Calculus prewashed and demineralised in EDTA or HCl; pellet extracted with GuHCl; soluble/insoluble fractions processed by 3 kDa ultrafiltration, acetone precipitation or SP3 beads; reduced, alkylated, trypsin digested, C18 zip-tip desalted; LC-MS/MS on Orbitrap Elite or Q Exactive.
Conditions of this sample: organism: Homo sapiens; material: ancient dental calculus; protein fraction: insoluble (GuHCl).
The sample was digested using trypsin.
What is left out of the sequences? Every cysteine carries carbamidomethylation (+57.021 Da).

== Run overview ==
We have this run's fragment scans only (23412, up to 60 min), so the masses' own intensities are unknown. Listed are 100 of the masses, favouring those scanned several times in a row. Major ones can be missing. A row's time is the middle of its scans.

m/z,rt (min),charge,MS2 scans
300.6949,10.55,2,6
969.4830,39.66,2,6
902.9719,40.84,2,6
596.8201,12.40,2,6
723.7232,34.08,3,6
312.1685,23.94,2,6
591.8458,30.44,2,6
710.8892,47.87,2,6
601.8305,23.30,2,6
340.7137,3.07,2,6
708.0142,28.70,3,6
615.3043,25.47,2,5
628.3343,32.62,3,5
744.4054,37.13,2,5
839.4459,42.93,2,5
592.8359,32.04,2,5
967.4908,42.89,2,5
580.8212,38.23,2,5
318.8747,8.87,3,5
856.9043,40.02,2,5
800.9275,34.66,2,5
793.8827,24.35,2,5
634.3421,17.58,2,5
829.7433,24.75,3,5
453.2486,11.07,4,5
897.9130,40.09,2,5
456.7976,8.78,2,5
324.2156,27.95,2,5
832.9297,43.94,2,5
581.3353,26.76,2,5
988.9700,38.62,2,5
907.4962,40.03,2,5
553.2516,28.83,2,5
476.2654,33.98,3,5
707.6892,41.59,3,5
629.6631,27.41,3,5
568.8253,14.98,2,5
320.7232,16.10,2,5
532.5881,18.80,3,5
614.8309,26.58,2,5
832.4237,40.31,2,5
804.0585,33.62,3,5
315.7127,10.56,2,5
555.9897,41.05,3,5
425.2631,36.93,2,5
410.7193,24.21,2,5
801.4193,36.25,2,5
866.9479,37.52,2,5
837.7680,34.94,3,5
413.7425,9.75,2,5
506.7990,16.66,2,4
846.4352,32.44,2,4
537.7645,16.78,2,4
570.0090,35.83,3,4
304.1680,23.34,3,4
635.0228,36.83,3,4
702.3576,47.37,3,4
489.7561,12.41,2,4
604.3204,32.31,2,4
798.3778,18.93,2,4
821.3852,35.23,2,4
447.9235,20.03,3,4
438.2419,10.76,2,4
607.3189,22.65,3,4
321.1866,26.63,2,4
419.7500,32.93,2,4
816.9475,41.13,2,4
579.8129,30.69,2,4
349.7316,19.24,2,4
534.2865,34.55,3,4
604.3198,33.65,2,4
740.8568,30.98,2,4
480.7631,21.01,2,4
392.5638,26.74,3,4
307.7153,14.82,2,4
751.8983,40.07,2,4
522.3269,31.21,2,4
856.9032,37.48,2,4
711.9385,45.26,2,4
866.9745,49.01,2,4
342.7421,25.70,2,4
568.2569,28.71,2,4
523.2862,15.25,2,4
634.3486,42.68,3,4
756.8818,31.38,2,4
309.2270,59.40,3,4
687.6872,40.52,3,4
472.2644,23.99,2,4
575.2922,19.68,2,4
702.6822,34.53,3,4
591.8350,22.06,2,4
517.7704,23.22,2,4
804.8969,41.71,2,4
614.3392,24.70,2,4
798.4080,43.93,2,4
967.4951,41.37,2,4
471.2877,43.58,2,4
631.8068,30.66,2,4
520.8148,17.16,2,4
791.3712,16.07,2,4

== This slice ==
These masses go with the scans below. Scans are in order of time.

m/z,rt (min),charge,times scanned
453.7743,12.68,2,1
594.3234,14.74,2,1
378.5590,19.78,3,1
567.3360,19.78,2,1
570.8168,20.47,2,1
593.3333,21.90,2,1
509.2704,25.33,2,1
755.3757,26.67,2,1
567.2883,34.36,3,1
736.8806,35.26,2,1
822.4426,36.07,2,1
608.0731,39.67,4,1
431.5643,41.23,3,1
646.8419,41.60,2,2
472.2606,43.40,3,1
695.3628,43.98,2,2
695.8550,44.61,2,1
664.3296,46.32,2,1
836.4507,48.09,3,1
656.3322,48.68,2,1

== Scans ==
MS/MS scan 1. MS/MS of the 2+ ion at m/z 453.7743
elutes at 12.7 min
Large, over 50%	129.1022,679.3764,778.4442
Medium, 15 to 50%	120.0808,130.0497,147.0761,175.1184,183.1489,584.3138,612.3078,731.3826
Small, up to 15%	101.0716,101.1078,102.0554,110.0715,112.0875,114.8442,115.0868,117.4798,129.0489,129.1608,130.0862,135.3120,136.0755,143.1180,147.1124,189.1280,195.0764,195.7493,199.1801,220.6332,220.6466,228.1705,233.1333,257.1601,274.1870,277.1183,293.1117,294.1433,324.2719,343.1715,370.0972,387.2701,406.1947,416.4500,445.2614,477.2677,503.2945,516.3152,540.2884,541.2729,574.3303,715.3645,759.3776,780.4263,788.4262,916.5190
Sequence: KVYEIVR (prob. 99%)
Fragment matches: y(5) (679.3764) | y(6) (778.4442) | y(1) (175.1184) | y(4) (516.3152) | y(3) (387.2701) | b(2) (228.1705) | p-NH3 2+ (445.2614) | immonium Y (136.0755) | internal-YEI (406.1947) | a(1) (101.1078) | y(2) (274.1870) | y(2)-NH3 (257.1601) | immonium R-NH3 (112.0875) | immonium E (102.0554)

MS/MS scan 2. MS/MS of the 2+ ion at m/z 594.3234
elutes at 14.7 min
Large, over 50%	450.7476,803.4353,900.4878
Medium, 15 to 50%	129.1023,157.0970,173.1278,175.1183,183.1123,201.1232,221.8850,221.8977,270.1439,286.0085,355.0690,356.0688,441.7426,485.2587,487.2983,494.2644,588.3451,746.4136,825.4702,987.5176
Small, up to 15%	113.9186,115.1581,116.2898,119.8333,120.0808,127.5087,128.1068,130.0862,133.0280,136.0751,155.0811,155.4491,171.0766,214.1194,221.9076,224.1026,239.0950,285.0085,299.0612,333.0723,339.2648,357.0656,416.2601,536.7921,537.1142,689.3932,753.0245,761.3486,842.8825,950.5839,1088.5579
Sequence: VTSPGGTTAAGLR (prob. 99%)
Fragment matches: y(10) 2+ (450.7476) | y(10) (900.4878) | y(9) (803.4353) | b(2)-H2O (183.1123) | y(11) (987.5176) | y(8) (746.4136) | y(1) (175.1183) | y(11) 2+ (494.2644) | y(6) (588.3451) | b(3)-H2O (270.1439) | y(10)-H2O 2+ (441.7426) | a(2) (173.1278) | y(5) (487.2983) | y(11)-H2O 2+ (485.2587) | b(2) (201.1232) | internal-PG (155.0811) | y(12) (1088.5579) | y(4) (416.2601) | y(7) (689.3932)

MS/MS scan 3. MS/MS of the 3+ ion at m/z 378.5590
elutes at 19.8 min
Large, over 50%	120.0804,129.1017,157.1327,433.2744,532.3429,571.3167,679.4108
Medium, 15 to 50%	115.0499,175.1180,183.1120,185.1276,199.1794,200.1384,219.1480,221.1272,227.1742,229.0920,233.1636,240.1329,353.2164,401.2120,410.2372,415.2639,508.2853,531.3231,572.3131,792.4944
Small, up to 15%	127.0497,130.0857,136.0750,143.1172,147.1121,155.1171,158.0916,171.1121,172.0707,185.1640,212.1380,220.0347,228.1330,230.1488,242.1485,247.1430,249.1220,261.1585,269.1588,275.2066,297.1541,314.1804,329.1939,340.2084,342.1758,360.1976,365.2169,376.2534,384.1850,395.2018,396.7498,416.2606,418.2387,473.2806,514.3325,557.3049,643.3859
Sequence: GGNILFVGTKK (prob. 90%)
Fragment matches: immonium F (120.0804) | y(4) (433.2744) | y(1)-H2O (129.1017) | y(5) (532.3429) | y(6) (679.4108) | b(2) (115.0499) | y(7) (792.4944) | b(3) (229.0920) | y(4)-H2O (415.2639) | y(6) 2+ (340.2084) | y(7) 2+ (396.7498) | a(4) (314.1804) | y(2) (275.2066) | y(1) (147.1121) | b(4) (342.1758) | y(5)-H2O (514.3325) | y(3) (376.2534) | y(1)-NH3 (130.0857)

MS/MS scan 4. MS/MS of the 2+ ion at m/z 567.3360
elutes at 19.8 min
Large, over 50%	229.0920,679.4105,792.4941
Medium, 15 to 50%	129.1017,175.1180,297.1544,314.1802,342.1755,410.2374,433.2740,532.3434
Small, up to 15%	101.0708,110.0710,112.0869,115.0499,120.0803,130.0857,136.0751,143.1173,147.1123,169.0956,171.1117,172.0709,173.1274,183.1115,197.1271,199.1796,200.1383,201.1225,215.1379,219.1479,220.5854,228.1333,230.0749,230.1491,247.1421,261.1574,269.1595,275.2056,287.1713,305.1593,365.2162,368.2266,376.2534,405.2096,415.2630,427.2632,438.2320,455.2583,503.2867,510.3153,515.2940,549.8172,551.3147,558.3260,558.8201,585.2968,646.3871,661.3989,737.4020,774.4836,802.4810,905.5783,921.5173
Same neutral mass as scan 3, in a different charge state and at about the same time. Shared peaks include that scan's b(4), y(1), y(2), y(3), y(4), y(5), y(6) and y(7).
Sequence: GGNILFVGTKK (prob. 99%)
Fragment matches: y(7) (792.4941) | b(3) (229.0920) | y(6) (679.4105) | a(4) (314.1802) | y(1)-H2O (129.1017) | y(5) (532.3434) | y(4) (433.2740) | b(4) (342.1755) | y(8) (905.5783) | b(2) (115.0499) | internal-NI-CO (200.1383) | immonium F (120.0803) | y(1) (147.1123) | y(2) (275.2056) | y(1)-NH3 (130.0857) | y(6)-H2O (661.3989) | internal-GTK-H2O (269.1595) | y(7)-H2O (774.4836) | p-NH3 2+ (558.8201) | internal-GN (172.0709) | b(5) (455.2583) | internal-TK (230.1491) | b(5)-NH3 (438.2320) | y(4)-H2O (415.2630) | a(5) (427.2632) | b(6)-NH3 (585.2968) | internal-FV (247.1421) | internal-FV-CO (219.1479) | internal-NI (228.1333) | y(3) (376.2534) | internal-GTK (287.1713) | internal-LF (261.1574) | p-H2O 2+ (558.3260) | internal-FVGT (405.2096) | y(9) 2+ (510.3153)

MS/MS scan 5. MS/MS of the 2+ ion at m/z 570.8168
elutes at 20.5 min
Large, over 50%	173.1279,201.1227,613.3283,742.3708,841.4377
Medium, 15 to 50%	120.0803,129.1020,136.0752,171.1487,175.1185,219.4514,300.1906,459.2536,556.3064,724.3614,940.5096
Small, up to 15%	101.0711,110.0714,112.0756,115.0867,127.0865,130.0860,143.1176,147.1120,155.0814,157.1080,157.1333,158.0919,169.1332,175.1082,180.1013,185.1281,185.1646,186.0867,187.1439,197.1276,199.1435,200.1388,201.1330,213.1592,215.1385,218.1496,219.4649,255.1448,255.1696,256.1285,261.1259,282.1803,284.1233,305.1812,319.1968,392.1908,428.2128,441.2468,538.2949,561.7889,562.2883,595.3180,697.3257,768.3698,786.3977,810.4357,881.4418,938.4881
Sequence: SLVVEGPPGTGK (prob. 99%)
Fragment matches: b(2) (201.1227) | a(2) (173.1279) | y(7) (613.3283) | y(9) (841.4377) | y(8) (742.3708) | y(6) (556.3064) | b(3) (300.1906) | y(1)-H2O (129.1020) | internal-VV-CO (171.1487) | y(10) (940.5096) | y(8)-H2O (724.3614) | y(5) (459.2536) | y(1)-NH3 (130.0860) | internal-VV (199.1435) | y(1) (147.1120) | internal-GP (155.0814) | internal-LV-CO (185.1646) | y(6)-H2O (538.2949) | internal-GP-CO (127.0865) | internal-EGP (284.1233) | internal-LV (213.1592) | y(7)-H2O (595.3180) | internal-PGT (256.1285) | b(3)-H2O (282.1803) | y(5)-H2O (441.2468) | y(3) (305.1812)

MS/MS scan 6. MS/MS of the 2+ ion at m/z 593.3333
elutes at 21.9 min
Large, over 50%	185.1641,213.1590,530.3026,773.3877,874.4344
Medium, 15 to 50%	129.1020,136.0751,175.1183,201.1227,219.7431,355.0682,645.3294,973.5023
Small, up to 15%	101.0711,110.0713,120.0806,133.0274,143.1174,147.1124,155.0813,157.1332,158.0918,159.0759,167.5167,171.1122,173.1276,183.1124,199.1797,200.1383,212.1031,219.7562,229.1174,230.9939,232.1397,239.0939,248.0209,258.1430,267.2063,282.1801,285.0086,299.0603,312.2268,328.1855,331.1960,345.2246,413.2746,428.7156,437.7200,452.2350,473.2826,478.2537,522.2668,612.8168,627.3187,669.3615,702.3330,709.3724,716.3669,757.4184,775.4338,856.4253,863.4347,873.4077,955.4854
Sequence: VLVTGAN(+0.98)GQLGR (prob. 99%)
Fragment matches: b(2) (213.1590) | y(9) (874.4344) | a(2) (185.1641) | y(8) (773.3877) | y(5) (530.3026) | y(10) (973.5023) | y(6) (645.3294) | internal-VT (201.1227) | y(1) (175.1183) | y(7) (716.3669) | internal-VT-CO (173.1276) | b(3) (312.2268) | y(2) (232.1397) | immonium Q (101.0711) | y(9) 2+ (437.7200) | y(9)-H2O (856.4253) | y(1)-NH3 (158.0918) | internal-LG (171.1122) | internal-TG (159.0759) | internal-LG-CO (143.1174) | internal-VT-H2O (183.1124) | b(4) (413.2746) | y(9)-H2O 2+ (428.7156) | internal-VTG (258.1430) | y(10)-H2O (955.4854) | y(10)-H2O 2+ (478.2537) | y(3) (345.2246) | y(4) (473.2826)

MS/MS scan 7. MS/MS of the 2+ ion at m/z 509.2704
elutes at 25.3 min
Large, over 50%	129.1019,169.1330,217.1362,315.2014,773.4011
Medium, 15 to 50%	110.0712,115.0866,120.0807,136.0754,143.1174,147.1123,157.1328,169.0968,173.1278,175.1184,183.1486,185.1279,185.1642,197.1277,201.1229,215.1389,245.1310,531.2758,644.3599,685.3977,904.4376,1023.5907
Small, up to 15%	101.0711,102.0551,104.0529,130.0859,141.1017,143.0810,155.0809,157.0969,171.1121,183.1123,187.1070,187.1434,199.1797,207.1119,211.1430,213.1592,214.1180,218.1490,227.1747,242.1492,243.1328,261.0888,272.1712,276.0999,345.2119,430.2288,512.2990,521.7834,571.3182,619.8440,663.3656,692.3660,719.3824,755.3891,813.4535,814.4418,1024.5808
Sequence: LMELTDPAK (prob. 99%)
Fragment matches: y(3) (315.2014) | a(2) (217.1362) | y(1)-H2O (129.1019) | y(7) (773.4011) | y(1) (147.1123) | y(6) (644.3599) | y(8) (904.4376) | y(2)-NH3 (201.1229) | b(2) (245.1310) | y(5) (531.2758) | y(7)-H2O (755.3891) | y(1)-NH3 (130.0859) | y(2) (218.1490) | immonium M (104.0529) | y(4) (430.2288) | immonium E (102.0551)

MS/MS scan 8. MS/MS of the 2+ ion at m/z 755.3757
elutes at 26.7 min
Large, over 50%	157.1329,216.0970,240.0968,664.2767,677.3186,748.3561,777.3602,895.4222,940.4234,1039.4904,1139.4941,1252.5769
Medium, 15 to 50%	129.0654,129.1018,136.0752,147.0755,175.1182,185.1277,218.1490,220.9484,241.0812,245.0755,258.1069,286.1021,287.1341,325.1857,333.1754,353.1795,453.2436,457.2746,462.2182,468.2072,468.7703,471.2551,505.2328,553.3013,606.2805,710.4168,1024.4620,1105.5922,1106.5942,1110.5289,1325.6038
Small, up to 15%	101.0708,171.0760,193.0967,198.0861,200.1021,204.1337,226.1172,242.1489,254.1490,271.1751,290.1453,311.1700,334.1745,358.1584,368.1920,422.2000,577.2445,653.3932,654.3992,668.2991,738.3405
Sequence: ALSQAVYISDEDAK (prob. 99%)
Fragment matches: y(8) (940.4234) | y(6) (664.2767) | y(9) (1039.4904) | y(7) (777.3602) | a(2) (157.1329) | b(2) (185.1277) | y(10) (1110.5289) | internal-SQA (287.1341) | b(6)-NH3 (553.3013) | y(1)-H2O (129.1018) | y(4) (462.2182) | immonium Y (136.0752) | y(3) (333.1754) | y(2) (218.1490) | b(5) (471.2551) | b(5)-H2O (453.2436) | b(3)-H2O (254.1490) | y(5) (577.2445) | immonium Q (101.0708) | internal-AVY (334.1745)

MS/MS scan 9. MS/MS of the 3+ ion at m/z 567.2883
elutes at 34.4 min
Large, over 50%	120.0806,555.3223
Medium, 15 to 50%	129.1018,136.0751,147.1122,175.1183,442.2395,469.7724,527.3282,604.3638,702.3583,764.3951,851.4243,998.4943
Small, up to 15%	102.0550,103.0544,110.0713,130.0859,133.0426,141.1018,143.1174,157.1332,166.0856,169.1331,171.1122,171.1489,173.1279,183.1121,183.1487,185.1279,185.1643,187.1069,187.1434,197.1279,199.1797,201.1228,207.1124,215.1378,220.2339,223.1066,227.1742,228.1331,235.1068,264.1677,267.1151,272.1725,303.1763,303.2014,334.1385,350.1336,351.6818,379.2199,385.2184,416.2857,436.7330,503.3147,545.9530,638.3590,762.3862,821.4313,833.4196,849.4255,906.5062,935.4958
Sequence: RIDGIM(+15.99)FSCTSLGVK (prob. 50%); or RIDGLM(+15.99)FSCTSLGVK (prob. 50%)
I/L variants: identical fragment masses.
Fragment matches, taking the likeliest candidate: b(5) (555.3223) | immonium F (120.0806) | b(6) (702.3583) | y(7) (764.3951) | y(8) (851.4243) | y(9) (998.4943) | b(4) (442.2395) | a(5) (527.3282) | y(1)-H2O (129.1018) | y(1) (147.1122) | y(6) (604.3638) | y(3) (303.2014) | internal-GI-CO (143.1174) | internal-SL-CO (173.1279) | y(1)-NH3 (130.0859) | internal-SL (201.1228) | b(6) 2+ (351.6818) | b(3) (385.2184) | y(8)-H2O (833.4196) | y(5) (503.3147) | immonium C(cam) (133.0426) | internal-GI (171.1122) | y(4) (416.2857) | internal-FS (235.1068) | internal-FS-CO (207.1124) | b(7) (849.4255) | a(7) (821.4313) | b(6)-CH4SO (638.3590) | p-CH4SO 3+ (545.9530) | internal-SL-H2O (183.1121)

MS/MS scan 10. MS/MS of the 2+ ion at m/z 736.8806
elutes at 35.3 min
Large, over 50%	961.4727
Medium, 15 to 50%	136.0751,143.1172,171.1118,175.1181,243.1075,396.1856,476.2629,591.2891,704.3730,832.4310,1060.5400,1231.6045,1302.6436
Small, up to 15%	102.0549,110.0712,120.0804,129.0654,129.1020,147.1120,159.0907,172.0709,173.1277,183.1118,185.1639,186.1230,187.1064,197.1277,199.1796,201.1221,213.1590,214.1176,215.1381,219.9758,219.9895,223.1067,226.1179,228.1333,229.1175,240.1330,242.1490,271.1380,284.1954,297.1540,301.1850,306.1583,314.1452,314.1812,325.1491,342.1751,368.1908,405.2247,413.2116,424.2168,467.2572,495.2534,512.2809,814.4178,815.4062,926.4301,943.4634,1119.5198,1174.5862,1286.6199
Sequence: AVAGNVEQLDAVMR (prob. 99%)
Fragment matches: y(8) (961.4727) | a(2) (143.1172) | b(2) (171.1118) | y(7) (832.4310) | y(4) (476.2629) | y(9) (1060.5400) | y(11) (1231.6045) | y(6) (704.3730) | y(1) (175.1181) | y(12) (1302.6436) | y(5) (591.2891) | b(5)-NH3 (396.1856) | internal-AGN (243.1075) | y(8)-H2O (943.4634) | y(10) (1174.5862) | y(2) (306.1583) | internal-VAGN (342.1751) | b(3) (242.1490) | b(6) (512.2809) | b(5) (413.2116) | b(6)-NH3 (495.2534) | internal-VE-CO (201.1221) | internal-GN (172.0709) | internal-NV-CO (186.1230) | y(3) (405.2247) | internal-AG (129.0654) | internal-NV (214.1176) | internal-GNV (271.1380) | y(7)-H2O (814.4178) | y(7)-NH3 (815.4062) | internal-VE (229.1175) | immonium E (102.0549) | internal-VAG (228.1333)

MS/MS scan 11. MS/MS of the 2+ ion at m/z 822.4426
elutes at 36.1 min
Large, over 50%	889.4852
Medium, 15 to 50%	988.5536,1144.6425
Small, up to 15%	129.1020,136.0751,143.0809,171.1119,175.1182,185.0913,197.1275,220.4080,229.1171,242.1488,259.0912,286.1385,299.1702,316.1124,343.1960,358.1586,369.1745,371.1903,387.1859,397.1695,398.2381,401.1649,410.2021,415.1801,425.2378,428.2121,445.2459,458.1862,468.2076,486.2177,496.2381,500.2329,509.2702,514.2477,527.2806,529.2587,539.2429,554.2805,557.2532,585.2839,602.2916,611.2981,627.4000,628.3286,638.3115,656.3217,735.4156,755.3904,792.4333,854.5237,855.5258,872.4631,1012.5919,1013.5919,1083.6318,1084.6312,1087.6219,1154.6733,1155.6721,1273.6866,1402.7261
Sequence: AAVEEGVVPGGGVAYLR (prob. 99%)
Fragment matches: y(9) (889.4852) | y(10) (988.5536) | y(12) (1144.6425) | b(7) (656.3217) | b(6) (557.2532) | y(13) (1273.6866) | b(3) (242.1488) | y(11) (1087.6219) | y(1) (175.1182) | a(7) (628.3286) | internal-VP (197.1275) | b(4) (371.1903) | y(14) (1402.7261) | internal-VE (229.1171) | y(8) (792.4333) | immonium Y (136.0751) | internal-VEEG (415.1801) | internal-EEG (316.1124) | b(6)-H2O (539.2429) | b(2) (143.0809) | internal-VEE (358.1586) | y(9) 2+ (445.2459) | y(9)-NH3 (872.4631) | internal-EGV (286.1385) | b(7)-H2O (638.3115) | internal-EE (259.0912) | b(5) (500.2329) | internal-AV (171.1119) | a(6) (529.2587) | a(4) (343.1960) | y(7) (735.4156) | b(8) (755.3904)

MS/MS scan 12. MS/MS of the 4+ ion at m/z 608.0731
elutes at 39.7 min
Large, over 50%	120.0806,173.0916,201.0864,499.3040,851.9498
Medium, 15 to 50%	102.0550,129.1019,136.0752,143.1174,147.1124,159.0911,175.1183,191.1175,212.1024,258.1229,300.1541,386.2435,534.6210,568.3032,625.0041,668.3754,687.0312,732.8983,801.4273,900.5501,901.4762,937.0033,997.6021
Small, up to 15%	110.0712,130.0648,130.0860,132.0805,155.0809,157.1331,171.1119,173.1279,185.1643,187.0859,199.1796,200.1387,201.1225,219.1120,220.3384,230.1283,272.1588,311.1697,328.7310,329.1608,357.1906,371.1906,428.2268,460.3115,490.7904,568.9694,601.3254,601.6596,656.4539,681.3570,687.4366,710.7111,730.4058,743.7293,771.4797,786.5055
Sequence: AEVAWAVTHEGAAHLDDVLLRR (prob. 99%)
Fragment matches: b(2) (201.0864) | y(15) 2+ (851.9498) | a(2) (173.0916) | y(14) 2+ (801.4273) | y(17) 2+ (937.0033) | internal-AW (258.1229) | immonium W (159.0911) | y(12) 2+ (668.3754) | y(13) 2+ (732.8983) | y(1) (175.1183) | internal-VA-CO (143.1174) | b(3) (300.1541) | y(17) 3+ (625.0041) | immonium E (102.0550) | y(15) 3+ (568.3032) | y(18) 3+ (687.0312) | y(16) 2+ (901.4762) | y(6) 2+ (386.2435) | y(14) 3+ (534.6210) | y(5) 2+ (328.7310) | y(19) 3+ (710.7111) | internal-VA (171.1119) | immonium H (110.0712) | internal-VT (201.1225) | internal-AW-CO (230.1283) | internal-AWA (329.1608) | internal-VT-CO (173.1279) | y(16) 3+ iso1 (601.6596) | y(6) (771.4797) | y(16) 3+ (601.3254) | internal-VAWA (428.2268) | y(5) (656.4539) | internal-VAW (357.1906) | b(4) (371.1906) | a(3) (272.1588) | y(20) 3+ (743.7293)

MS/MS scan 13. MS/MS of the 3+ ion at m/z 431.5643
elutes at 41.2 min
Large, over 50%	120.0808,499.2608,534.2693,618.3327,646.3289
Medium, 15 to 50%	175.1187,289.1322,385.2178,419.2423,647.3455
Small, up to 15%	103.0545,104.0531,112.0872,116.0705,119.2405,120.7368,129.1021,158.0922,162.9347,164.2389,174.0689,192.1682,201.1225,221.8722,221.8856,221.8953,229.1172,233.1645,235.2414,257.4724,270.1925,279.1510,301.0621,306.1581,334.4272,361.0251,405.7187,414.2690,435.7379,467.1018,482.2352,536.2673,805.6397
Sequence: RIDNFIDLMR (prob. 99%)
Fragment matches: y(4) (534.2693) | immonium F (120.0808) | b(4) (499.2608) | b(5) (646.3289) | a(5) (618.3327) | y(3) (419.2423) | y(1) (175.1187) | b(3) (385.2178) | y(2)-NH3 (289.1322) | internal-ID-CO (201.1225) | y(2) (306.1581) | internal-ID (229.1172) | y(1)-NH3 (158.0922) | immonium R-NH3 (112.0872) | b(2) (270.1925) | immonium M (104.0531) | b(4)-NH3 (482.2352)

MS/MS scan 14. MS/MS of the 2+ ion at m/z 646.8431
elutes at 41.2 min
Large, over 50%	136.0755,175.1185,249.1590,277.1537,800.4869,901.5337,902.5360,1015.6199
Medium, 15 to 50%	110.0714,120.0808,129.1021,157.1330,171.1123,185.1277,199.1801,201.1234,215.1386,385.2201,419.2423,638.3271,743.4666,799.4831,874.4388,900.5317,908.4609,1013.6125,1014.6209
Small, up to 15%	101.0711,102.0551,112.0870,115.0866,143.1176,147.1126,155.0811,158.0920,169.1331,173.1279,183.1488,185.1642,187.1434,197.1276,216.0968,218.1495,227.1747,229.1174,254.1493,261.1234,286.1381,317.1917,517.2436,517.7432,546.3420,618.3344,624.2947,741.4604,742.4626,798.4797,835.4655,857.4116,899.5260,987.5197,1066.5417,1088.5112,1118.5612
Same neutral mass as scan 13, at another charge and at about the same time. Shared peaks include that scan's b(3), y(1) and y(3).
Sequence: RIDNFIDLMR (prob. 90%)
Fragment matches: y(1) (175.1185) | immonium F (120.0808) | b(7) (874.4388) | y(3) (419.2423) | p-NH3 2+ (638.3271) | y(7) (908.4609) | b(3) (385.2201) | y(1)-NH3 (158.0920) | b(9) (1118.5612) | b(8) (987.5197) | b(7)-NH3 (857.4116) | immonium R-NH3 (112.0870) | y(4)-NH3 (517.2436)

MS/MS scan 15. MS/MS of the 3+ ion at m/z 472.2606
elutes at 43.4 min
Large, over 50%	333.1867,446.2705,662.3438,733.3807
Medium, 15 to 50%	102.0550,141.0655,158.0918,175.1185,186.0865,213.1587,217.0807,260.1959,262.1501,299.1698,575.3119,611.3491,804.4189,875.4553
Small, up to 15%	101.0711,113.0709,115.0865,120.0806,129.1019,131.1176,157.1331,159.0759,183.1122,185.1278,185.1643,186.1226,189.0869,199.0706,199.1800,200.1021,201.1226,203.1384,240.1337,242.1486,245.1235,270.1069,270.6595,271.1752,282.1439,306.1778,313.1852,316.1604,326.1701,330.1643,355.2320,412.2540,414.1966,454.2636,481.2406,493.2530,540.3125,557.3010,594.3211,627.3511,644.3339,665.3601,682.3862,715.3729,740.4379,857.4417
Sequence: NALLQAAASELASR (prob. 99%)
Fragment matches: y(4) (446.2705) | y(6) (662.3438) | y(7) (733.3807) | y(3) (333.1867) | a(2) (158.0918) | b(3) (299.1698) | y(5) (575.3119) | y(9) (875.4553) | b(2) (186.0865) | y(1) (175.1185) | b(6) (611.3491) | y(2) (262.1501) | y(8) (804.4189) | internal-SE (217.0807) | immonium E (102.0550) | internal-AS-H2O (141.0655) | b(4) (412.2540) | internal-LQ (242.1486) | internal-SE-CO (189.0869) | b(5) (540.3125) | y(9)-H2O (857.4417) | y(7)-H2O (715.3729) | b(6)-NH3 (594.3211) | internal-AL (185.1278) | immonium Q (101.0711) | y(10)-H2O 2+ (493.2530) | y(2)-NH3 (245.1235) | b(7)-NH3 (665.3601) | a(3) (271.1752) | internal-LQA (313.1852) | b(7) (682.3862) | y(3)-NH3 (316.1604) | y(6)-H2O (644.3339) | internal-LLQ (355.2320) | y(5)-H2O (557.3010) | b(3)-NH3 (282.1439) | internal-SE-H2O (199.0706) | internal-AS (159.0759) | internal-QA (200.1021) | internal-AL-CO (157.1331) | internal-SEL (330.1643)

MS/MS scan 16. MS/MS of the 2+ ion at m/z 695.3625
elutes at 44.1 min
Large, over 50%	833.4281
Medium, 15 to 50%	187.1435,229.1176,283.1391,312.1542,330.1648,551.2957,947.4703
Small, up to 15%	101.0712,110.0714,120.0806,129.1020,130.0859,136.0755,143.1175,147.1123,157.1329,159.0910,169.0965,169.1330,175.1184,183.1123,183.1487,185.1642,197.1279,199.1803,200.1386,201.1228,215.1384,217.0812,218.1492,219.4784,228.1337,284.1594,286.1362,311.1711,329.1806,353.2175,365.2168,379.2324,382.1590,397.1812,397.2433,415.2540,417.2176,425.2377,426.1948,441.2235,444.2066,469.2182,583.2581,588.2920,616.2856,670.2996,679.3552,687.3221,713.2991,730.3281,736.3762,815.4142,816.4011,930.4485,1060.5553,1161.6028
Sequence: LDTINPGQWFAK (prob. 99%)
Fragment matches: y(7) (833.4281) | y(8) (947.4703) | b(3) (330.1648) | b(2) (229.1176) | b(3)-H2O (312.1542) | internal-TI-CO (187.1435) | y(4) (551.2957) | internal-PGQ (283.1391) | immonium F (120.0806) | a(2) (201.1228) | y(6) (736.3762) | internal-TI (215.1384) | y(3) (365.2168) | y(1)-H2O (129.1020) | y(1) (147.1123) | y(2) (218.1492) | internal-IN (228.1337) | internal-DT (217.0812) | internal-PGQW (469.2182) | b(4)-H2O (425.2377) | internal-PGQWF (616.2856) | internal-PGQWFA (687.3221) | internal-TIN (329.1806) | y(7) 2+ (417.2176) | y(9) (1060.5553) | y(8)-NH3 (930.4485) | internal-DTIN (444.2066) | y(1)-NH3 (130.0859) | y(5) (679.3552) | internal-TI-H2O (197.1279) | y(2)-H2O (200.1386) | y(10) (1161.6028) | immonium W (159.0910) | y(7)-NH3 (816.4011) | internal-NPGQ (397.1812) | immonium Q (101.0712) | internal-TIN-H2O (311.1711)

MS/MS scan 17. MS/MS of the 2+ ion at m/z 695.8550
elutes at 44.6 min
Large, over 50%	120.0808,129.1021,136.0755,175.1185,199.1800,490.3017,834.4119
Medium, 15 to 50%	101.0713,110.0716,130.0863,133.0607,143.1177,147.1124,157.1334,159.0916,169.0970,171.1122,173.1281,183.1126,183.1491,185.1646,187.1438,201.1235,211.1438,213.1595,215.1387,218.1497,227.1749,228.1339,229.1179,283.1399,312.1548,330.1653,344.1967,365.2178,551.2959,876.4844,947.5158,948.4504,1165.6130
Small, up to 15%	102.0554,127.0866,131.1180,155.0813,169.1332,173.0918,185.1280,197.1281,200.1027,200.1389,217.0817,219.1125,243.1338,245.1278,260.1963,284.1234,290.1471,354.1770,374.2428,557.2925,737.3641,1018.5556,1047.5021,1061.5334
Relative to scan 16, the neutral mass is about 0.99 Da heavier. The peaks in common include that scan's b(2), b(3), y(1), y(2), y(3) and y(4). Moved by the same mass: that scan's y(6) to 737.3641, y(7) to 834.4119, y(8) to 948.4504, y(9) to 1061.5334.
Sequence: LDTINPGQ(+0.98)WFAK (prob. 98%)
Fragment matches: y(7) (834.4119) | immonium F (120.0808) | y(1)-H2O (129.1021) | y(8) (948.4504) | y(1) (147.1124) | b(3)-H2O (312.1548) | immonium W (159.0916) | a(2) (201.1235) | b(2) (229.1179) | y(1)-NH3 (130.0863) | y(4) (551.2959) | b(3) (330.1653) | y(3) (365.2178) | y(2) (218.1497) | y(9) (1061.5334) | internal-PGQ(+0.98) (284.1234) | b(5) (557.2925) | y(6) (737.3641) | y(2)-H2O (200.1389)

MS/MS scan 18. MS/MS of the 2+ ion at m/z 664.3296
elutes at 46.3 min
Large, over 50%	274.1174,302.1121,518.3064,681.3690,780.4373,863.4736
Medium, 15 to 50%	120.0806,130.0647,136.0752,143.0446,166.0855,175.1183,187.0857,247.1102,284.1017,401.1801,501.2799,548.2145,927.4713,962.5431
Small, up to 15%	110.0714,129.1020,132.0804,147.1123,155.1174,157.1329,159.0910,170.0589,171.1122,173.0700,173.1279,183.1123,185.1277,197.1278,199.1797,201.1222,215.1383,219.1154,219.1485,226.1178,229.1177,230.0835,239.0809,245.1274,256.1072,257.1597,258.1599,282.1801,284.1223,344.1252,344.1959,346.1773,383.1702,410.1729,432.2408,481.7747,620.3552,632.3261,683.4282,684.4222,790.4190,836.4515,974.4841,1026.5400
Sequence: DWVM(+15.99)VYPFVR (prob. 99%)
Fragment matches: y(7)-CH4SO (863.4736) | b(2) (302.1121) | y(6) (780.4373) | a(2) (274.1174) | y(4) (518.3064) | y(5) (681.3690) | y(7) (927.4713) | y(8)-CH4SO (962.5431) | y(1) (175.1183) | internal-VM(+15.99) (247.1102) | b(3) (401.1801) | b(2)-H2O (284.1017) | immonium F (120.0806) | b(4) (548.2145) | immonium Y (136.0752) | y(4)-NH3 (501.2799) | y(8) (1026.5400) | internal-VM(+15.99)V (346.1773) | immonium W (159.0910) | internal-VM(+15.99)-CO (219.1154) | internal-M(+15.99)VY (410.1729) | p-CH4SO 2+ (632.3261) | internal-PFV (344.1959) | b(3)-H2O (383.1702) | internal-PF (245.1274) | y(2)-NH3 (257.1597)

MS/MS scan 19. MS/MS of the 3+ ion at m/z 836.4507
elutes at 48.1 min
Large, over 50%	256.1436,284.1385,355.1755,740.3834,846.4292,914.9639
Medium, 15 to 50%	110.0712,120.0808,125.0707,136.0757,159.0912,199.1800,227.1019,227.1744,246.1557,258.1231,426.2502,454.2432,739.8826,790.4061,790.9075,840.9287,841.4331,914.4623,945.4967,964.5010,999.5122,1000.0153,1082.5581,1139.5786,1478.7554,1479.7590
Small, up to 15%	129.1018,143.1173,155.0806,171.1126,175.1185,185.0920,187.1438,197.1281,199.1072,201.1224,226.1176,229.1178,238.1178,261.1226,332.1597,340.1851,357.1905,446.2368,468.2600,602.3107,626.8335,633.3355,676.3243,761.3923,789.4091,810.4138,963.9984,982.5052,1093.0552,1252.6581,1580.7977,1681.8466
Sequence: LIPWAVFTTPELGHVGLSE(+14.02)AEAR (prob. 80%); or LIPWAVFTTPELGHVGLSEAE(+14.02)AR (prob. 5%)
The doubt is over which residue is modified.
Fragment matches, taking the likeliest candidate: internal-PWA (355.1755) | y(8) (846.4292) | y(14) 2+ iso1 (740.3834) | y(14) iso1 (1479.7590) | y(14) 2+ (739.8826) | a(2) (199.1800) | y(14) (1478.7554) | y(9) (945.4967) | immonium F (120.0808) | y(19) 2+ iso1 (1000.0153) | internal-PWAV (454.2432) | y(11) (1139.5786) | y(15) 2+ iso1 (790.9075) | y(17) 2+ (914.4623) | y(2) (246.1557) | y(16) 2+ iso1 (841.4331) | b(2) (227.1744) | y(10) (1082.5581) | y(15) 2+ (790.4061) | y(19) 2+ (999.5122) | immonium H (110.0712) | y(16) 2+ (840.9287) | immonium W (159.0912) | y(6) (676.3243) | y(1) (175.1185) | y(12) (1252.6581) | y(18) 2+ (963.9984) | internal-PELGHV (633.3355) | y(7) (789.4091) | y(12) 2+ (626.8335) | y(4) (446.2368) | internal-PEL (340.1851) | y(3)-H2O (357.1905) | internal-IPWA (468.2600)

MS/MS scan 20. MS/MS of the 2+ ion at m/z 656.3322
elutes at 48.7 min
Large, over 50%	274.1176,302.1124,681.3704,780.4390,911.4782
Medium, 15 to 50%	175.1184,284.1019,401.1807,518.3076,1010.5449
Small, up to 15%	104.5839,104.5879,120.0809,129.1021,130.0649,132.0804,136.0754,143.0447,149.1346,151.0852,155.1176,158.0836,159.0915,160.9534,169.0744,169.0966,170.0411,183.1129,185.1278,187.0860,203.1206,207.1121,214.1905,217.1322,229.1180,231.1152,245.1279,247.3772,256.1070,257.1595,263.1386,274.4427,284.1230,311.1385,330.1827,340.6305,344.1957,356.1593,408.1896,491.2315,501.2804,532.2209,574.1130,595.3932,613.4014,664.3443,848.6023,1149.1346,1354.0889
Against scan 18, the neutral mass is about 15.99 Da lighter. Recurring here: scan 18's b(2), b(3), y(1), y(4), y(5) and y(6). Shifted by that mass: that scan's b(4) to 532.2209, y(7) to 911.4782, y(8) to 1010.5449.
Sequence: DWVMVYPFVR (prob. 99%)
Fragment matches: b(2) (302.1124) | y(7) (911.4782) | a(2) (274.1176) | y(5) (681.3704) | y(6) (780.4390) | y(8) (1010.5449) | b(3) (401.1807) | y(4) (518.3076) | b(2)-H2O (284.1019) | y(1) (175.1184) | y(4)-NH3 (501.2804) | immonium F (120.0809) | internal-VM (231.1152) | immonium Y (136.0754) | internal-VM-CO (203.1206) | internal-PF (245.1279) | y(5)-NH3 (664.3443) | b(4) (532.2209) | immonium W (159.0915) | internal-PFV (344.1957) | internal-YPF (408.1896) | internal-VMV (330.1827) | internal-VY (263.1386) | internal-MVYP (491.2315) | internal-PF-CO (217.1322) | y(2)-NH3 (257.1595)

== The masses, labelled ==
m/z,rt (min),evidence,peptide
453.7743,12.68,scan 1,KVYEIVR
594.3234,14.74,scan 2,VTSPGGTTAAGLR
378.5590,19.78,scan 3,GGNILFVGTKK
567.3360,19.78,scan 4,GGNILFVGTKK
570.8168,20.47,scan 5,SLVVEGPPGTGK
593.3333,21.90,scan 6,VLVTGAN(+0.98)GQLGR
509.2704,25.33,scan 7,LMELTDPAK
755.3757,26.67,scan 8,ALSQAVYISDEDAK
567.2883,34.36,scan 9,RIDGIM(+15.99)FSCTSLGVK (I or L uncertain)
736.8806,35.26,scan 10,AVAGNVEQLDAVMR
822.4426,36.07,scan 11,AAVEEGVVPGGGVAYLR
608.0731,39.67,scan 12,AEVAWAVTHEGAAHLDDVLLRR
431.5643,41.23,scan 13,RIDNFIDLMR
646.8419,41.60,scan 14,RIDNFIDLMR
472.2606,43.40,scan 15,NALLQAAASELASR
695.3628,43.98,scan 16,LDTINPGQWFAK
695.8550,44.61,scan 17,LDTINPGQ(+0.98)WFAK
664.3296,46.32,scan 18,DWVM(+15.99)VYPFVR
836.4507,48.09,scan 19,LIPWAVFTTPELGHVGLSE(+14.02)AEAR (site uncertain)
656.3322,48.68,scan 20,DWVMVYPFVR